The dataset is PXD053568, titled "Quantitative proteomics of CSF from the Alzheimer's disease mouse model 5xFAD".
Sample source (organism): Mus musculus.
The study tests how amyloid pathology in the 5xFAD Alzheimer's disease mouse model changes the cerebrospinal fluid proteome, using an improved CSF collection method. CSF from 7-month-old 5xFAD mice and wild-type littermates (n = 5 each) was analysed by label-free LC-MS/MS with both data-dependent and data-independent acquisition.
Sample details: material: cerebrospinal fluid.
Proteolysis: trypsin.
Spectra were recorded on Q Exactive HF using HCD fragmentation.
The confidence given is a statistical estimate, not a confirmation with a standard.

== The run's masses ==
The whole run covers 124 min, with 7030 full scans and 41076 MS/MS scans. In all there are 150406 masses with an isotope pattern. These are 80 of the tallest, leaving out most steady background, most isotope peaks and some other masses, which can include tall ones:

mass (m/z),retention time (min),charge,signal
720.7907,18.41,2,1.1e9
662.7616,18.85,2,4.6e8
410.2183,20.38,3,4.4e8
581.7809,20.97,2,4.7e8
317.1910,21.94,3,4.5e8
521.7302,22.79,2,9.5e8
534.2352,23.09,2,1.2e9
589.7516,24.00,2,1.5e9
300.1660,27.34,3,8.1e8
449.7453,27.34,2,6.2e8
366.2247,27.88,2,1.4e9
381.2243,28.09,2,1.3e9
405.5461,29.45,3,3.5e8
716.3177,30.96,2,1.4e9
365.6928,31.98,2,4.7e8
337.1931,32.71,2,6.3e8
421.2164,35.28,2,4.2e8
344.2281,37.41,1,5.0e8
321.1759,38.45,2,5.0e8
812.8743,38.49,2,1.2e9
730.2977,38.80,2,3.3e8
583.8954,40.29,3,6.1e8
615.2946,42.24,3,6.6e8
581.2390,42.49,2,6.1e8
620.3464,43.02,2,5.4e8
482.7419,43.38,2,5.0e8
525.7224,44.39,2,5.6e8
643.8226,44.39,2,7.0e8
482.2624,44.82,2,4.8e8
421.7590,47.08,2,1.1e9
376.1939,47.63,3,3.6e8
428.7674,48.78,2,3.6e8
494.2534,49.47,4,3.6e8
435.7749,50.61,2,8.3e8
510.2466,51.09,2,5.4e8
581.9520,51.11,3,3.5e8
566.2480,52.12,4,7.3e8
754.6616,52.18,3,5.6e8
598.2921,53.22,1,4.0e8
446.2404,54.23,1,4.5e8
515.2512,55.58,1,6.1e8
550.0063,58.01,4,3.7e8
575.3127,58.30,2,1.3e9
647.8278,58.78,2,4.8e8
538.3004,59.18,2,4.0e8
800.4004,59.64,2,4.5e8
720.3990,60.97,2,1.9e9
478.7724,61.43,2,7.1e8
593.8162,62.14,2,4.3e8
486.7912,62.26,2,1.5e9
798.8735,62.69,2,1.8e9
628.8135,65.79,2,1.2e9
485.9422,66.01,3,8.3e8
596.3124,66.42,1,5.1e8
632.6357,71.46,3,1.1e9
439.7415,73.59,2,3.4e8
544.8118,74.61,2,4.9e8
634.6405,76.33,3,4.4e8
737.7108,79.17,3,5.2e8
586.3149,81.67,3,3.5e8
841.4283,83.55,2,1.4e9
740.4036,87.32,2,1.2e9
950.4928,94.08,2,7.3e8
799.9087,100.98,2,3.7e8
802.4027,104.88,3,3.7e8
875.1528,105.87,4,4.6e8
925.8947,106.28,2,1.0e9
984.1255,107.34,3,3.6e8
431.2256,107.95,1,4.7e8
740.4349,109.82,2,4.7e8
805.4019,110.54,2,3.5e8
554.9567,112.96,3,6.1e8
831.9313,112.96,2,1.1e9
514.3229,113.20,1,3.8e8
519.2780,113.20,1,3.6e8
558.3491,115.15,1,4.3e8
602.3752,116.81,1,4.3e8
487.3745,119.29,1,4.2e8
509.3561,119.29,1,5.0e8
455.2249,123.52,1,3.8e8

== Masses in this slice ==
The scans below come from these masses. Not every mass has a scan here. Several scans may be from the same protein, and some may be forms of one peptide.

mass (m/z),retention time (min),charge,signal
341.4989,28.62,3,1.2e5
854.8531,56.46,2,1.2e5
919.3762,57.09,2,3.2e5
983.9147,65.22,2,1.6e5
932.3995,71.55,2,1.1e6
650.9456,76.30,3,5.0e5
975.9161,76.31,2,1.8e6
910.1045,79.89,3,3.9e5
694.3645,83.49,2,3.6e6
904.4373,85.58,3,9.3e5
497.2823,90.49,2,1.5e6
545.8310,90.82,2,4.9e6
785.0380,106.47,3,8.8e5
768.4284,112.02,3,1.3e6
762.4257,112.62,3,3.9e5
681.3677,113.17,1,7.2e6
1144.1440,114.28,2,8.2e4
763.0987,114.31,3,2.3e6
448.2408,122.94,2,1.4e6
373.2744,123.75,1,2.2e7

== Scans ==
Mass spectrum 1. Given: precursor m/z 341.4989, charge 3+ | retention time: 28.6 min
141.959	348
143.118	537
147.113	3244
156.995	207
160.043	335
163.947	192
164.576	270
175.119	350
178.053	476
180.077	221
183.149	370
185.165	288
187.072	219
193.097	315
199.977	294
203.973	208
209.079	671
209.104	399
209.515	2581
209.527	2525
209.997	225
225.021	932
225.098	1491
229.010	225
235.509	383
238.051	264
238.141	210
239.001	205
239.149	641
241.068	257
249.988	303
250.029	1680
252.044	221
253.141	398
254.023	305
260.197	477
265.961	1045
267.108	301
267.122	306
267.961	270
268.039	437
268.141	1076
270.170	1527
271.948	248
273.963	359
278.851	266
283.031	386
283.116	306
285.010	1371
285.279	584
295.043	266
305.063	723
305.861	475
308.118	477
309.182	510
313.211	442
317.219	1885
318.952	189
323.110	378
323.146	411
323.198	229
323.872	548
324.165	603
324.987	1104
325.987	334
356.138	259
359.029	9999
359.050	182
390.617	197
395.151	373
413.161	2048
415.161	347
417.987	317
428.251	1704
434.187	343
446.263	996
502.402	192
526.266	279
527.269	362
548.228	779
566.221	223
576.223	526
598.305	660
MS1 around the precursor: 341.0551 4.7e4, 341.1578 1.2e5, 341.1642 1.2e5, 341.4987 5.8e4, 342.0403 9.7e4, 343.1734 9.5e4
Peak assignments:
ion	m/z
y1	147.113
y2	260.197
y3	317.219
y4	446.263
b2	225.098
b3	356.138
b4	413.161
b5	576.223
y4-H2O	428.251
b4-H2O	395.151
a5	548.228
Call: HSMGYEGLK at M+1
Confidence: confident
Could also be: none close
Protein: Neuroserpin (Serpini1, O35684)

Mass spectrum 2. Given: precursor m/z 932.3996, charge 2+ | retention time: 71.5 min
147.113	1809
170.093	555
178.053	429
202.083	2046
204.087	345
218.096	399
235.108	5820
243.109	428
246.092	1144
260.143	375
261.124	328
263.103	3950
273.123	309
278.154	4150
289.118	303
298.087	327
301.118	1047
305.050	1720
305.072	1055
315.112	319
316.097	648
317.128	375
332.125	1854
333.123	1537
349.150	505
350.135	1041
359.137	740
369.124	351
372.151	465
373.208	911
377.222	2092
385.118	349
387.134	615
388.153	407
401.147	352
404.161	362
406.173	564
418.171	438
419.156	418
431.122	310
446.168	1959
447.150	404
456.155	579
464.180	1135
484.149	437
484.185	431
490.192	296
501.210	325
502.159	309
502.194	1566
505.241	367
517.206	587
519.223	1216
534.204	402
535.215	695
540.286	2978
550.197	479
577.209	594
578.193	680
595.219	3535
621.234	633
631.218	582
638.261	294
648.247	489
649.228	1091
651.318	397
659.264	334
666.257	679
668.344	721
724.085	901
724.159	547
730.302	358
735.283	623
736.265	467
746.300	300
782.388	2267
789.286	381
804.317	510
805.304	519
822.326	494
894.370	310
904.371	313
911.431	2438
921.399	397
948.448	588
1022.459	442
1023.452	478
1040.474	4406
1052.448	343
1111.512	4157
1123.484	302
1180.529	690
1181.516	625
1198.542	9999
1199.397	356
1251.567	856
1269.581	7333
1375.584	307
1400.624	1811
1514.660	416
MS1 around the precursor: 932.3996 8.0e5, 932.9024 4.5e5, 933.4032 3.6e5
Peak assignments:
ion	m/z
y1	147.113
y2	278.154
y3	377.222
y4	540.286
y5	668.344
y6	782.388
y7	911.431
y8	1040.474
y9	1111.512
y10	1198.542
y11	1269.581
y12	1400.624
y13	1514.660
b2	263.103
b3	350.135
b4	464.180
b5	595.219
b6	666.257
y2-H2O	260.143
y2-NH3	261.124
y5-NH3	651.318
y8-H2O	1022.459
y8-NH3	1023.452
y10-H2O	1180.529
y10-NH3	1181.516
y11-H2O	1251.567
b3-H2O	332.125
b4-H2O	446.168
b4-NH3	447.150
b5-H2O	577.209
b5-NH3	578.193
b6-H2O	648.247
b6-NH3	649.228
b7-H2O	735.283
b7-NH3	736.265
a2	235.108
a6	638.261
internal SN	202.083
internal NM-CO	218.096
internal NQ	243.109
internal NM	246.092
internal SNM-H2O	315.112
internal NMA	317.128
internal SNM	333.123
internal FSN	349.150
internal ENQ	372.151
internal SNMA	404.161
internal NQY	406.173
internal NQYV	505.241
internal ENQY	535.215
Call: DFSNMASAEENQYVMK
Confidence: confident
Could also be: none close
Protein: Neuroserpin (Serpini1, O35684)

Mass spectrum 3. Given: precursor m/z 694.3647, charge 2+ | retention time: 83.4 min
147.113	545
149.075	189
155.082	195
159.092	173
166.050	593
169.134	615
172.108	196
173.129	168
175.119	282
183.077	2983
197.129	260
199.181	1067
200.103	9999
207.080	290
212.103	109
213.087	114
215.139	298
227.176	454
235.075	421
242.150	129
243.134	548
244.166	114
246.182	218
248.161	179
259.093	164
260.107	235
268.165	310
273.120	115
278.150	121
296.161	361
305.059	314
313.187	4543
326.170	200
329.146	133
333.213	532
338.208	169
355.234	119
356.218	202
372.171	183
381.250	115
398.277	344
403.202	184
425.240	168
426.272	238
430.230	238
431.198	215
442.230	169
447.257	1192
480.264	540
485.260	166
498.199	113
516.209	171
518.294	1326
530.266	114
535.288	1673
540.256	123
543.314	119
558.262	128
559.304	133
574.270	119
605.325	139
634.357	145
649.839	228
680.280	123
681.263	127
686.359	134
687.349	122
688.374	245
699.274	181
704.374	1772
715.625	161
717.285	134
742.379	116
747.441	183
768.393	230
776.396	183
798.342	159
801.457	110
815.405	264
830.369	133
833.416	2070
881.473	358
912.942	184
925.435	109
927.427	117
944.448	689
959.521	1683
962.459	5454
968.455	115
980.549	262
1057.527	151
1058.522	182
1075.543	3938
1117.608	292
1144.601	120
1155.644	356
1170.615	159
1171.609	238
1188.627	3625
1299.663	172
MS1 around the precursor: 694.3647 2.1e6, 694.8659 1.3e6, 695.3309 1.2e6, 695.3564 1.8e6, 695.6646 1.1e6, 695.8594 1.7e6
Peak assignments:
ion	m/z
y1	147.113
y2	246.182
y3	333.213
y4	447.257
y5	518.294
y6	704.374
y7	833.416
y8	962.459
y9	1075.543
y10	1188.627
b2	200.103
b3	313.187
b4	426.272
y4-NH3	430.230
y6-H2O	686.359
y6-NH3	687.349
y7-H2O	815.405
y8-H2O	944.448
y9-H2O	1057.527
y9-NH3	1058.522
y10-H2O	1170.615
y10-NH3	1171.609
y11-NH3	1299.663
y11-H2O++	649.839
b2-NH3	183.077
b3-NH3	296.161
a2	172.108
a4	398.277
internal LI-CO	199.181
internal IE-CO	215.139
internal LI	227.176
internal QL	242.150
internal IE	243.134
internal EE	259.093
internal ANS	273.120
internal LIE-H2O	338.208
internal QLI	355.234
internal LIE	356.218
internal LIEE	485.260
internal EEWA	516.209
Imm-W	159.092
Call: AQLIEEWANSVK
Confidence: confident
Could also be: none close
Protein: Neuroserpin (Serpini1, O35684)
Likely interfering peptide: M[+15.9949]SPVPDLVPGSFK/2 at m/z 695.36, with b2 235.075, b4 431.198, y5 535.288, y6 634.357, y7 747.441, y9 959.521, y11 1155.644

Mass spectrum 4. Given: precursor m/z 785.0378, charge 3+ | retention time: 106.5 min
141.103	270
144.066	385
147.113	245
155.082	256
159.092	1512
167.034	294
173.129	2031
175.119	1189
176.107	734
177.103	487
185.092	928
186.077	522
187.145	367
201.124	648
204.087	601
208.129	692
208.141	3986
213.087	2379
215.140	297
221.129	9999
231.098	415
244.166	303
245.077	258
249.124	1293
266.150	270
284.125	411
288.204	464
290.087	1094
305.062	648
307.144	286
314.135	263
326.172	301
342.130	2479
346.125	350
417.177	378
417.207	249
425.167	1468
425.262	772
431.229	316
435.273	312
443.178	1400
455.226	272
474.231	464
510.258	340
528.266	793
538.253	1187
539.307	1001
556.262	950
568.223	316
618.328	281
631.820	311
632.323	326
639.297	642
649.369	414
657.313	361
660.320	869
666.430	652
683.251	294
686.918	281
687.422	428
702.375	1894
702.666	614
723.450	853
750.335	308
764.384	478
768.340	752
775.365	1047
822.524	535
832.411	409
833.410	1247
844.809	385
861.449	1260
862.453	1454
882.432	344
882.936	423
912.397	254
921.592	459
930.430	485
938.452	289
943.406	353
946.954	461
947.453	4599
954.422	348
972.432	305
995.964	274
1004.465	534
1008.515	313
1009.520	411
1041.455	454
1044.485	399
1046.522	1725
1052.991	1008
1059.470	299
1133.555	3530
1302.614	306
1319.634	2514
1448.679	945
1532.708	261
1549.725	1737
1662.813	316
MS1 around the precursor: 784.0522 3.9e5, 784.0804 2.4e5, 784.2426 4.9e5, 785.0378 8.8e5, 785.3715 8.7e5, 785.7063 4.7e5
Peak assignments:
ion	m/z
y1	175.119
y2	288.204
y3	425.262
y4	539.307
y5	702.375
y6	833.410
y6++	417.207
y7	947.453
y7++	474.231
y8	1046.522
y9	1133.555
y10	1319.634
y10++	660.320
y11	1448.679
y12	1549.725
y12++	775.365
y13	1662.813
y14++	882.432
y15++	946.954
y16++	1004.465
y17++	1052.991
b2	249.124
y7-NH3	930.430
y10-NH3	1302.614
y12-NH3	1532.708
y17-NH3++	1044.485
a2	221.129
internal PD-CO	185.092
internal TI-CO	187.145
internal PD	213.087
internal TI	215.140
internal ET	231.098
internal DE	245.077
internal PDE	342.130
internal DET	346.125
internal TEW	417.177
internal PDET	443.178
internal PDETI	556.262
internal PDETIT	657.313
Imm-W	159.092
y14++ 13C	882.936
Call: TFPDETITEWSVNMYNHLR
Confidence: confident
Could also be: none close
Protein: Neuroserpin (Serpini1, O35684)

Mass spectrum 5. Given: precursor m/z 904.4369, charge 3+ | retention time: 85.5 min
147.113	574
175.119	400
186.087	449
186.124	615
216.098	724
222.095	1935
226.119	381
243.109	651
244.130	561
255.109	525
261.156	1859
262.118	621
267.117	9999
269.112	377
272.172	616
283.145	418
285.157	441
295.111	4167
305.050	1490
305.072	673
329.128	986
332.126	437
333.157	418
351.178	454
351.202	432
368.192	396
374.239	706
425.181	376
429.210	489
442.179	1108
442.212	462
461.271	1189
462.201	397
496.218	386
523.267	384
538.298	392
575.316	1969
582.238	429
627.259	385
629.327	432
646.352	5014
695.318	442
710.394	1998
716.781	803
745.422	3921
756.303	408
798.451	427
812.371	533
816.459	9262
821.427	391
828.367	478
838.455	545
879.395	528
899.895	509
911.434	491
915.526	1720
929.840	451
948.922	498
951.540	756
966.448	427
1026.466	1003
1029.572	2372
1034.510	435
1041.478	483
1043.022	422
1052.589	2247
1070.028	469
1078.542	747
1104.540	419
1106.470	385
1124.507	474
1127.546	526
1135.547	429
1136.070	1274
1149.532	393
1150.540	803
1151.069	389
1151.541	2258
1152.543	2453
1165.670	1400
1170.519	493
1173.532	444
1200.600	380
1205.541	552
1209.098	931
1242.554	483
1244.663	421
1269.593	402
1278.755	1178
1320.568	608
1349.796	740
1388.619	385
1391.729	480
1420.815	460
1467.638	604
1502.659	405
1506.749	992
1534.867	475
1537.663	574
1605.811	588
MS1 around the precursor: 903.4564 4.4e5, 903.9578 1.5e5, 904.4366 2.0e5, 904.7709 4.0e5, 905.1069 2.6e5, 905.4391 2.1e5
Peak assignments:
ion	m/z
y1	147.113
y2	261.156
y3	374.239
y4	461.271
y5	575.316
y6	646.352
y7	745.422
y8	816.459
y9	915.526
y10	1029.572
y12	1244.663
y13	1391.729
y14	1506.749
y15	1605.811
y19++	1043.022
y20++	1078.542
y22++	1209.098
b2	295.111
b3	442.179
b5	627.259
b6	756.303
b9	1106.470
b10	1205.541
b11	1320.568
b12	1467.638
y2-NH3	244.130
y6-NH3	629.327
y8-H2O	798.451
y19-NH3++	1034.510
y20-NH3++	1070.028
a2	267.117
internal NA	186.087
internal SQ	216.098
internal QN	243.109
internal FN	262.118
internal NVA	285.157
internal FNA	333.157
internal VNH	351.178
internal YFN	425.181
internal SQNV	429.210
internal FNAE	462.201
internal YFNA	496.218
Call: MYFNAEVNHVDFSQNVAVANSINK
Confidence: confident
Could also be: none close
Protein: Neuroserpin (Serpini1, O35684)

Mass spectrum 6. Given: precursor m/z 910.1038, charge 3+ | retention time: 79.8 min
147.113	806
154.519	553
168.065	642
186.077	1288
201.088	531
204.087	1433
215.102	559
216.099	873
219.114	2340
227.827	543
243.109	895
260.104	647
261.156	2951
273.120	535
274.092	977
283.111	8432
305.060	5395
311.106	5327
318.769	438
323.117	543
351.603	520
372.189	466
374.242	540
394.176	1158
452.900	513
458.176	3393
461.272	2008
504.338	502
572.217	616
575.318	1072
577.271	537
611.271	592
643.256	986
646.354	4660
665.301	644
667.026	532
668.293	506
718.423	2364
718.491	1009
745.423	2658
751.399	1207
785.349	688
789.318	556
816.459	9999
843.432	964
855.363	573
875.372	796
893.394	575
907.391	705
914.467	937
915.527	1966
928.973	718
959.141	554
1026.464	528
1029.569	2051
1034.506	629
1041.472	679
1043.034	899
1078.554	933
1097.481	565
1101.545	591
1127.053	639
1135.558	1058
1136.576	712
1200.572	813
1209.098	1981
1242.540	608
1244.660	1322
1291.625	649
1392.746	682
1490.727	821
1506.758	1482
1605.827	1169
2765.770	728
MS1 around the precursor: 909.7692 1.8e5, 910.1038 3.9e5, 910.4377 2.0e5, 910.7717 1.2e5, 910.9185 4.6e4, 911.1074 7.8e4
Peak assignments:
ion	m/z
y1	147.113
y2	261.156
y3	374.242
y4	461.272
y5	575.318
y6	646.354
y7	745.423
y8	816.459
y9	915.527
y10	1029.569
y12	1244.660
y14	1506.758
y15	1605.827
y17++	928.973
y21++	1135.558
y22++	1209.098
b2	311.106
b3	458.176
b4	572.217
b5	643.256
b10++	611.271
b18++	1041.472
y19-NH3++	1034.506
y21-NH3++	1127.053
b3-CH4SO	394.176
a2	283.111
internal AE	201.088
internal VD	215.102
internal SQ	216.099
internal QN	243.109
internal ANS	273.120
internal VANS	372.189
Call: M[+15.9949]YFNAEVNHVDFSQNVAVANSINK at M+1
Confidence: confident
Could also be: none close
Protein: Neuroserpin (Serpini1, O35684)

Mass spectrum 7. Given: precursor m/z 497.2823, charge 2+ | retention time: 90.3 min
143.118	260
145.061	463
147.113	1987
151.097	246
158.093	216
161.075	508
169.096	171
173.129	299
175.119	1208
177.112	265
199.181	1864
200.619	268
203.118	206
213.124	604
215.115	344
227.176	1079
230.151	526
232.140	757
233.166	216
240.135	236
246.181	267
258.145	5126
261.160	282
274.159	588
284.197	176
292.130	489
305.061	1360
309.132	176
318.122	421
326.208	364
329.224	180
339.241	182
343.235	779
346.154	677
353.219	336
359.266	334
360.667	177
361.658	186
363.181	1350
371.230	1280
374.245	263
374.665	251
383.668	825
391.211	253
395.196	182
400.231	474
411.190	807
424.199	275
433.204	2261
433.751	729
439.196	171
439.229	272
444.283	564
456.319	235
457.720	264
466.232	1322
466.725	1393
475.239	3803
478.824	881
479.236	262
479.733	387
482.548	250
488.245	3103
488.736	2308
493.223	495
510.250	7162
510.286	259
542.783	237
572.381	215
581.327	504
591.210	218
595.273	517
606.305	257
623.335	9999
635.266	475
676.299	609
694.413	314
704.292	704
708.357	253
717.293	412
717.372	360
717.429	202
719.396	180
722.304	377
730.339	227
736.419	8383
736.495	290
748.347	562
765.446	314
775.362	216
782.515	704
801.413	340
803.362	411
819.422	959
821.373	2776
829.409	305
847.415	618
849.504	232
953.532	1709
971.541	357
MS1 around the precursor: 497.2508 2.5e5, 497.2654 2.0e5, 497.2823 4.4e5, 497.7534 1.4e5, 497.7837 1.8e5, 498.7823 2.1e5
Peak assignments:
ion	m/z
y1	175.119
y2	232.140
y3	363.181
y4	510.250
y5	623.335
y6	736.419
y7	849.504
b2	145.061
b3	258.145
b4	371.230
y1-NH3	158.093
y2-NH3	215.115
y3-NH3	346.154
y4-NH3	493.223
y5-NH3	606.305
y6-NH3	719.396
b3-H2O	240.135
b4-H2O	353.219
a3	230.151
a4	343.235
internal II-CO	199.181
internal II	227.176
internal LF-CO	233.166
internal LF	261.160
internal GII	284.197
internal ILF	374.245
Call: SGIILFMGR
Confidence: confident
Could also be: none close
Protein: Neuroserpin (Serpini1, O35684)

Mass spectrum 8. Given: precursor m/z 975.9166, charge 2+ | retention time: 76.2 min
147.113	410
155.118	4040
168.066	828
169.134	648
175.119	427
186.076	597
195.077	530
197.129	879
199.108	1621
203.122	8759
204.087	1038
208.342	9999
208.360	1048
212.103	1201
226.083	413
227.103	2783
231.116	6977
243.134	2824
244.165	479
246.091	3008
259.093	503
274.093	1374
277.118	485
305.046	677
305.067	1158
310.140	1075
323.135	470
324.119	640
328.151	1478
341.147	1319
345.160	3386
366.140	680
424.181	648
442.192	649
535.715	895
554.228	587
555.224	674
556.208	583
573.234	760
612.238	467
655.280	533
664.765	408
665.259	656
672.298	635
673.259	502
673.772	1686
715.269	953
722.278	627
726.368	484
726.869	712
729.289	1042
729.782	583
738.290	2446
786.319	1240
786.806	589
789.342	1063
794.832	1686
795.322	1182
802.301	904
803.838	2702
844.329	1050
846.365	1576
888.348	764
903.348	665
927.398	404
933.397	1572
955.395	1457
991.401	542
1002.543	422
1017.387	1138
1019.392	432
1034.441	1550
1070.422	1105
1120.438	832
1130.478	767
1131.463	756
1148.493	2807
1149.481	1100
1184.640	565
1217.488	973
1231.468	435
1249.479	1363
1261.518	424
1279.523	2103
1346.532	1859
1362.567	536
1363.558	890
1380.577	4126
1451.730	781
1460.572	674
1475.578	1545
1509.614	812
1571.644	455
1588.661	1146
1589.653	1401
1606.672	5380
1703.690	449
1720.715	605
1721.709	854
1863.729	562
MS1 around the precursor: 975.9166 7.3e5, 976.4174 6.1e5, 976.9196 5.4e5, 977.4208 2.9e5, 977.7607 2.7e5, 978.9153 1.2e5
Peak assignments:
ion	m/z
y6	789.342
y7	846.365
y8	933.397
y9	1034.441
y10	1148.493
y11	1279.523
y12	1380.577
y13	1509.614
y14	1606.672
y14++	803.838
y15	1720.715
b2	231.116
b3	345.160
b6	672.298
y2-H2O	243.134
y10-H2O	1130.478
y10-NH3	1131.463
y11-H2O	1261.518
y12-H2O	1362.567
y12-NH3	1363.558
y14-H2O	1588.661
y14-NH3	1589.653
y14-H2O++	794.832
y14-NH3++	795.322
y15-NH3	1703.690
b5-NH3	554.228
b6-NH3	655.280
b7-NH3	786.319
a2	203.122
internal PE-CO	199.108
internal NP	212.103
internal PE	227.103
internal MN	246.091
internal EE	259.093
internal FE	277.118
internal PET-H2O	310.140
internal NPE-H2O	323.135
internal PET	328.151
internal NPE	341.147
internal NPET	442.192
internal PETMN	573.234
y15 13C	1721.709
Call: VMNPETMNTSGHDFEEL
Confidence: confident
Could also be: none close
Protein: Neuroserpin (Serpini1, O35684)

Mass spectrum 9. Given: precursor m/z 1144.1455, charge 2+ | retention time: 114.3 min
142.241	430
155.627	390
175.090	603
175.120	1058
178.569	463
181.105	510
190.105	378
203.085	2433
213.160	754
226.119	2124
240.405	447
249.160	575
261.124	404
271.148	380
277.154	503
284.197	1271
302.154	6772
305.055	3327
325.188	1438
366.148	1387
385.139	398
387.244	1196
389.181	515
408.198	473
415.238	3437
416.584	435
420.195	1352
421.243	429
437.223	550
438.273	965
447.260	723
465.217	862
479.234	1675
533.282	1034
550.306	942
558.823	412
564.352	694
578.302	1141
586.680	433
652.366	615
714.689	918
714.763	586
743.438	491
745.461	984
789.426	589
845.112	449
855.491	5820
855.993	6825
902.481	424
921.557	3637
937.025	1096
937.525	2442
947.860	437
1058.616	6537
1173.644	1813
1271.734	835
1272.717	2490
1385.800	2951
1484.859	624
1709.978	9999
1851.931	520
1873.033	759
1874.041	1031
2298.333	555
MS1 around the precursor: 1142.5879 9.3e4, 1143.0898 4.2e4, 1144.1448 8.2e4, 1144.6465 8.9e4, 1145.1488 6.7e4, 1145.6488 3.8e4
Peak assignments:
ion	m/z
y1	175.120
y4	564.352
y7	921.557
y8	1058.616
y9	1173.644
y10	1272.717
y11	1385.800
y12	1484.859
y14	1709.978
y14++	855.491
y15	1873.033
y15++	937.025
b2	203.085
b3	302.154
b4	415.238
b5	578.302
b8	902.481
a2	175.090
a4	387.244
a5	550.306
internal VL	213.160
internal PQ	226.119
internal LY-CO	249.160
internal YP	261.124
internal LY	277.154
internal AVL	284.197
internal PQV	325.188
internal YPQ	389.181
internal PQVI	438.273
internal AVLY	447.260
internal PQVIVD	652.366
y14++ 13C	855.993
y15++ 13C	937.525
y15 13C	1874.041
Call: MAVLYPQVIVDHPFLYLIR
Confidence: confident
Could also be: none close
Protein: Neuroserpin (Serpini1, O35684)

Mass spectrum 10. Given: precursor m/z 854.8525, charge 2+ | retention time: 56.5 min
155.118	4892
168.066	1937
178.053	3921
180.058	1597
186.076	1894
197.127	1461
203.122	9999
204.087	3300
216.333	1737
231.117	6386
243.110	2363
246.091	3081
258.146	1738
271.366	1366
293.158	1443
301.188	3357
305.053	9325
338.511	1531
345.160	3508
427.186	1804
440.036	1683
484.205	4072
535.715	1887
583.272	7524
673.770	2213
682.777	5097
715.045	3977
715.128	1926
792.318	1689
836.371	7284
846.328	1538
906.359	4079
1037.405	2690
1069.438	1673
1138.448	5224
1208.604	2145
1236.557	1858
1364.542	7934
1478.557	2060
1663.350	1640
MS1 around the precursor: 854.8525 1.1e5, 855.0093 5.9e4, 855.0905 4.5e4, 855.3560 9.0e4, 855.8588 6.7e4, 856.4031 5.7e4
Against scan 8, the neutral mass is about 242.13 Da lighter. Recurring here: scan 8's b2 and b3. Moved by the same mass: that scan's y9 to 792.318 (y7 here), y10 to 906.359 (y8 here), y11 to 1037.405 (y9 here), y12 to 1138.448 (y10 here), y14 to 1364.542 (y12 here).
Peak assignments:
ion	m/z
y7	792.318
y8	906.359
y9	1037.405
y10	1138.448
y12	1364.542
y12++	682.777
b2	231.117
b3	345.160
y12-H2O++	673.770
a2	203.122
Call: VMNPETMNTSGHDFE
Confidence: probable
Could also be: none close
Protein: Neuroserpin (Serpini1, O35684)

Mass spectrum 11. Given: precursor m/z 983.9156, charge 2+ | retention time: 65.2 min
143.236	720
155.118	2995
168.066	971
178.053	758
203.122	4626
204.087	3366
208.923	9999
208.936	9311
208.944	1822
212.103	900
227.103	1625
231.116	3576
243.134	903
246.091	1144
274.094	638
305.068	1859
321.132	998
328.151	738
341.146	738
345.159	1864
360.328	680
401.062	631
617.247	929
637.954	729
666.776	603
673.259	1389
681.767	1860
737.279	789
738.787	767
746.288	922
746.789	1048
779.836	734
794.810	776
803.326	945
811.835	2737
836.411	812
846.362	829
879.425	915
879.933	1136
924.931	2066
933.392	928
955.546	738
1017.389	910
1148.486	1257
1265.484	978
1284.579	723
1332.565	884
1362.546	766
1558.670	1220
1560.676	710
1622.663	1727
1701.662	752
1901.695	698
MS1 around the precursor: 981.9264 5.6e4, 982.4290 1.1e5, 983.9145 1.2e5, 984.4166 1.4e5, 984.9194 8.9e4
Compared with scan 8, this peptide measures about 16.00 Da heavier. Shared peaks include that scan's b2, b3, y7 and y10. Shifted by that mass, divided by the ion's charge: that scan's y14 to 1622.663, y14++ to 811.835.
Peak assignments:
ion	m/z
y7	846.362
y10	1148.486
y14	1622.663
y14++	811.835
b2	231.116
b3	345.159
y2-H2O	243.134
y12-CH4SO	1332.565
y14-CH4SO	1558.670
y14-CH4SO++	779.836
y14-NH3++	803.326
a2	203.122
internal PET	328.151
internal NPE	341.146
Call: VMNPETM[+15.9949]NTSGHDFEEL
Confidence: probable
Could also be: none close
Protein: Neuroserpin (Serpini1, O35684)

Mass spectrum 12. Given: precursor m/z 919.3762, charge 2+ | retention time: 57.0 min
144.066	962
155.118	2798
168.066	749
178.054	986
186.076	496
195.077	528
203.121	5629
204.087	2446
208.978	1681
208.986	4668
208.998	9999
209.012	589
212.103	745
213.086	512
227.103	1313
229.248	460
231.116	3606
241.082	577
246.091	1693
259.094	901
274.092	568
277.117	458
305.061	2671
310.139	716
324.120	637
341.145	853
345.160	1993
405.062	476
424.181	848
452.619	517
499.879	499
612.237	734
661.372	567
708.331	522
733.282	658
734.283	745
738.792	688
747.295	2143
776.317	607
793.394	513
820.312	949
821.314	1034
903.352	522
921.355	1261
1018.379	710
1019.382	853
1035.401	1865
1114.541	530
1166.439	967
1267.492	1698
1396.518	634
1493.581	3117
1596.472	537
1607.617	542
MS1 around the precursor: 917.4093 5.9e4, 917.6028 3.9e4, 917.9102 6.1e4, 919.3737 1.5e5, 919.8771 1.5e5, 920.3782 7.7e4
Relative to scan 8, the neutral mass is about 113.08 Da lighter. Recurring here: that scan's b2 and b3. Shifted by that mass: scan 8's y7 to 733.282 (y6 here), y8 to 820.312 (y7 here), y9 to 921.355 (y8 here), y10 to 1035.401 (y9 here), y11 to 1166.439 (y10 here).
Peak assignments:
ion	m/z
y6	733.282
y7	820.312
y8	921.355
y9	1035.401
y10	1166.439
y11	1267.492
y12	1396.518
y13	1493.581
y13++	747.295
y14	1607.617
b2	231.116
b3	345.160
y2-H2O	259.094
y8-H2O	903.352
y9-NH3	1018.379
y13-NH3++	738.792
a2	203.121
internal NPE	341.145
y9-NH3 13C	1019.382
Call: VMNPETMNTSGHDFEE
Confidence: confident
Could also be: none close
Protein: Neuroserpin (Serpini1, O35684)

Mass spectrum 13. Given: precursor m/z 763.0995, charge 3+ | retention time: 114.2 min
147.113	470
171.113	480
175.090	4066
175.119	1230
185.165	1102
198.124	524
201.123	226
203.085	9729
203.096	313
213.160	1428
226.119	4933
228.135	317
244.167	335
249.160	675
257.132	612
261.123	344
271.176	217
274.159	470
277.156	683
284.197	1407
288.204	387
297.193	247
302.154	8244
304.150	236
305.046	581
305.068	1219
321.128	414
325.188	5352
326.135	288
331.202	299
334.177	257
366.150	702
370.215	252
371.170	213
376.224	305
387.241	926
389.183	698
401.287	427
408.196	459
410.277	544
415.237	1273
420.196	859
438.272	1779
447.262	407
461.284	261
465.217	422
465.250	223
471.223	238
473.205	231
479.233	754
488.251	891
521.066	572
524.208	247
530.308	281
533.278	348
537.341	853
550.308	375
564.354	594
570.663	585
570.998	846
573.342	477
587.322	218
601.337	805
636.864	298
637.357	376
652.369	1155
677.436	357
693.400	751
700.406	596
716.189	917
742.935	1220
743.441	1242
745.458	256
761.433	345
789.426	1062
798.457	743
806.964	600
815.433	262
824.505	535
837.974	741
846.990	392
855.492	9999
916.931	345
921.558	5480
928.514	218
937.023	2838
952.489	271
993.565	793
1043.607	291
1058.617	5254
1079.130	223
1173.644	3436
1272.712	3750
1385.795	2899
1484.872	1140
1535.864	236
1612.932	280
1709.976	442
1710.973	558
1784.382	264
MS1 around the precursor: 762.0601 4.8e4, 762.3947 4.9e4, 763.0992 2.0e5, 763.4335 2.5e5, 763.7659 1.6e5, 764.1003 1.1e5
The same neutral mass as scan 9, in a different charge state and at about the same time. Shared peaks include scan 9's y8, y9, y10, y11, y12, y14, y14++ and y15++.
Peak assignments:
ion	m/z
y1	175.119
y2	288.204
y3	401.287
y4	564.354
y5	677.436
y6	824.505
y7	921.558
y7++	461.284
y8	1058.617
y9	1173.644
y9++	587.322
y10	1272.712
y10++	636.864
y11	1385.795
y11++	693.400
y12	1484.872
y12++	742.935
y13	1612.932
y13++	806.964
y14	1709.976
y14++	855.492
y15++	937.023
y16++	993.565
b2	203.085
b3	302.154
b4	415.237
y2-NH3	271.176
y13-NH3++	798.457
y15-NH3++	928.514
a2	175.090
a3	274.159
a4	387.241
internal AV	171.113
internal VL-CO	185.165
internal PQ-CO	198.124
internal VL	213.160
internal PQ	226.119
internal QV	228.135
internal LY-CO	249.160
internal YP	261.123
internal LY	277.156
internal AVL	284.197
internal PQV	325.188
internal VLY	376.224
internal YPQ	389.183
internal PQVI	438.272
internal AVLY	447.262
internal YPQV	488.251
internal PQVIV	537.341
internal PQVIVD	652.369
y12++ 13C	743.441
y14 13C	1710.973
Call: MAVLYPQVIVDHPFLYLIR
Confidence: confident
Could also be: none close
Protein: Neuroserpin (Serpini1, O35684)

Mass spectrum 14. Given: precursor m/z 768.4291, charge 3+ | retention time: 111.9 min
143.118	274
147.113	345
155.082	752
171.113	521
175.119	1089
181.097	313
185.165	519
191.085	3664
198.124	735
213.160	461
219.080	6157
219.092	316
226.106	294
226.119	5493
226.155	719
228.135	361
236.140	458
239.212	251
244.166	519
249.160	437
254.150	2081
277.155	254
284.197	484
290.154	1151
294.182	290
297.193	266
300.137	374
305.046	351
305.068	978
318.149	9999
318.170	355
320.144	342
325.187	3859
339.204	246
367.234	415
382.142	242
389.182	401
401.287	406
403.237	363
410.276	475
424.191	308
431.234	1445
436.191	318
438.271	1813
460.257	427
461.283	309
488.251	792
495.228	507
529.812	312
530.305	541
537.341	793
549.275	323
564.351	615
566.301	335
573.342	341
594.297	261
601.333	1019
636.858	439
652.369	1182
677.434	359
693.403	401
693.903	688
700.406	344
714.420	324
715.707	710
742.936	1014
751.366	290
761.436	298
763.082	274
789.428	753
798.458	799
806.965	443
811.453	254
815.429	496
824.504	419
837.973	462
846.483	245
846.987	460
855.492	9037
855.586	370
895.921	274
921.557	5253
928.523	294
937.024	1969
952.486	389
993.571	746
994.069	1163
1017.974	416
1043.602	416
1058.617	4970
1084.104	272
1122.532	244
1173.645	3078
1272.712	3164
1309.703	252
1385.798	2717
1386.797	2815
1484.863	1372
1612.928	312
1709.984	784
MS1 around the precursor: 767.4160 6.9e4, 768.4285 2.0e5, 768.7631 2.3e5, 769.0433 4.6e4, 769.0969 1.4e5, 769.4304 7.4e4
Relative to scan 13, the neutral mass is about 15.99 Da heavier. Shared peaks include that scan's y12, y12++, y13, y13++, y14, y14++, y15++ and y16++. Shifted by that mass: that scan's b2 to 219.080, b3 to 318.149, b4 to 431.234.
Peak assignments:
ion	m/z
y1	175.119
y3	401.287
y4	564.351
y5	677.434
y6	824.504
y7	921.557
y7++	461.283
y8	1058.617
y8++	529.812
y9	1173.645
y10	1272.712
y10++	636.858
y11	1385.798
y11++	693.403
y12	1484.863
y12++	742.936
y13	1612.928
y13++	806.965
y14	1709.984
y14++	855.492
y15++	937.024
y16++	993.571
b2	219.080
b3	318.149
b4	431.234
b5	594.297
y13-NH3++	798.458
y14-H2O++	846.483
y14-NH3++	846.987
b2-CH4SO	155.082
b3-CH4SO	254.150
b3-H2O	300.137
b4-CH4SO	367.234
a2	191.085
a3	290.154
a4	403.237
a5	566.301
internal AV-CO	143.118
internal AV	171.113
internal VL-CO	185.165
internal PQ-CO	198.124
internal VL	213.160
internal PQ	226.119
internal QV	228.135
internal LY-CO	249.160
internal LY	277.155
internal AVL	284.197
internal PQV	325.187
internal YPQ	389.182
internal PQVI	438.271
internal YPQV	488.251
internal PQVIV	537.341
internal PQVIVD	652.369
y16++ 13C	994.069
y11 13C	1386.797
Call: M[+15.9949]AVLYPQVIVDHPFLYLIR
Confidence: confident
Could also be: none close
Protein: Neuroserpin (Serpini1, O35684)

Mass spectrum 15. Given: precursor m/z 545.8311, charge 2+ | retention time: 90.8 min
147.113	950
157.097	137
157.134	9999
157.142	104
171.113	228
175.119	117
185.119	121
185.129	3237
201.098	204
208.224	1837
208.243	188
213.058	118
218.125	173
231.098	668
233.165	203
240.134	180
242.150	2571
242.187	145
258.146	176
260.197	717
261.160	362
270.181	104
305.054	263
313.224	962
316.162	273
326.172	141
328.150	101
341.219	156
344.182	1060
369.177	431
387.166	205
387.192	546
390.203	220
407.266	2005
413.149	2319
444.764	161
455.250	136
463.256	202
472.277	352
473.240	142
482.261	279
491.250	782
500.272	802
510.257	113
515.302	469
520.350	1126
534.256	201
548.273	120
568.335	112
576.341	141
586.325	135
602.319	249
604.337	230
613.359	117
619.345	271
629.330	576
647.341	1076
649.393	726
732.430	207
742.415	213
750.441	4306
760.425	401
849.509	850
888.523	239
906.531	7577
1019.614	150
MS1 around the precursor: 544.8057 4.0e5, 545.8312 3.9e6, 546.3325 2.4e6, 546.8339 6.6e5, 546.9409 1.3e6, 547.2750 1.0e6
Peak assignments:
ion	m/z
y1	147.113
y2	260.197
y3	407.266
y4	520.350
y5	649.393
y6	750.441
y7	849.509
y8	906.531
y9	1019.614
b2	185.129
b3	242.150
b4	341.219
y2-H2O	242.187
y6-H2O	732.430
y8-H2O	888.523
y8-H2O++	444.764
a2	157.134
a4	313.224
internal GV	157.097
internal LG	171.113
internal TE	231.098
internal IF-CO	233.165
internal GVT-H2O	240.134
internal GVT	258.146
internal IF	261.160
internal LGV	270.181
internal TEI-H2O	326.172
internal TEI	344.182
internal EIF	390.203
internal TEIF	491.250
Call: ALGVTEIFIK
Confidence: confident
Could also be: none close
Protein: Neuroserpin (Serpini1, O35684)

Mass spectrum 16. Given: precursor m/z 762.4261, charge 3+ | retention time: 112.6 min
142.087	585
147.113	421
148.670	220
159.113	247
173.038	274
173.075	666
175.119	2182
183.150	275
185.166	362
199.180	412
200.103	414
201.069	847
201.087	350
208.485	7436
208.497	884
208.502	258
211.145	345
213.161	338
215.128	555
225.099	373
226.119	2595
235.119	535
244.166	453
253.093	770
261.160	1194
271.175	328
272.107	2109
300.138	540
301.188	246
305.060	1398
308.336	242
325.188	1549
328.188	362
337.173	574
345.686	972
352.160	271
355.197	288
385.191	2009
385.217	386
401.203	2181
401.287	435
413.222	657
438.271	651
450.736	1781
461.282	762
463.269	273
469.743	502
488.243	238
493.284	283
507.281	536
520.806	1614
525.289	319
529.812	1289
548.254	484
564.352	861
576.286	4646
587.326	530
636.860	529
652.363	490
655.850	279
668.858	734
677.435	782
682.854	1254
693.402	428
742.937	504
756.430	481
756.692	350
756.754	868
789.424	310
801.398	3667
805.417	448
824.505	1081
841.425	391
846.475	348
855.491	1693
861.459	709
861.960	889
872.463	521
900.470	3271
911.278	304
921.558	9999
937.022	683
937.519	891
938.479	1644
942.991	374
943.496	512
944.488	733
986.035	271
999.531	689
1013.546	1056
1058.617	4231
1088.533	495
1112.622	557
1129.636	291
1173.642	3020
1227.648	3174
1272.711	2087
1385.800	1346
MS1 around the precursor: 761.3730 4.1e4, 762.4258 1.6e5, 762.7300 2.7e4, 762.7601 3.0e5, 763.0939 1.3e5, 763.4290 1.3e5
Peak assignments: none made
Call: none found

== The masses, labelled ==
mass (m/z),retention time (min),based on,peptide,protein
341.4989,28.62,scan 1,HSMGYEGLK at M+1,Serpini1
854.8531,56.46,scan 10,VMNPETMNTSGHDFE,Serpini1
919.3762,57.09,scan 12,VMNPETMNTSGHDFEE,Serpini1
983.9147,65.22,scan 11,VMNPETM[+15.9949]NTSGHDFEEL,Serpini1
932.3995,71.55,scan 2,DFSNMASAEENQYVMK,Serpini1
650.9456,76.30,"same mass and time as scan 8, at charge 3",VMNPETMNTSGHDFEEL,Serpini1
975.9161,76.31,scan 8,VMNPETMNTSGHDFEEL,Serpini1
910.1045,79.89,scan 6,M[+15.9949]YFNAEVNHVDFSQNVAVANSINK at M+1,Serpini1
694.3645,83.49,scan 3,AQLIEEWANSVK,Serpini1
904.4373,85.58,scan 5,MYFNAEVNHVDFSQNVAVANSINK,Serpini1
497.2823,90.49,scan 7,SGIILFMGR,Serpini1
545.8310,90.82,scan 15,ALGVTEIFIK,Serpini1
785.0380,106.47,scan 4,TFPDETITEWSVNMYNHLR,Serpini1
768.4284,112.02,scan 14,M[+15.9949]AVLYPQVIVDHPFLYLIR,Serpini1
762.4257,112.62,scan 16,unknown,-
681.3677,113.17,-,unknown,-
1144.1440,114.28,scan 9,MAVLYPQVIVDHPFLYLIR,Serpini1
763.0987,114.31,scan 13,MAVLYPQVIVDHPFLYLIR,Serpini1
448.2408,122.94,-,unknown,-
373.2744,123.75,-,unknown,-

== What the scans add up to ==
- Scans 1, 2, 3, 4, 5, 6, 7, 8, 9, 10, 11, 12, 13, 14 and 15: 11 peptides of Neuroserpin (Serpini1, O35684). These scans cover residues 20-38, 74-82, 92-107, 130-153, 273-284, 309-318, 363-381 and 385-410 of its 410 residues.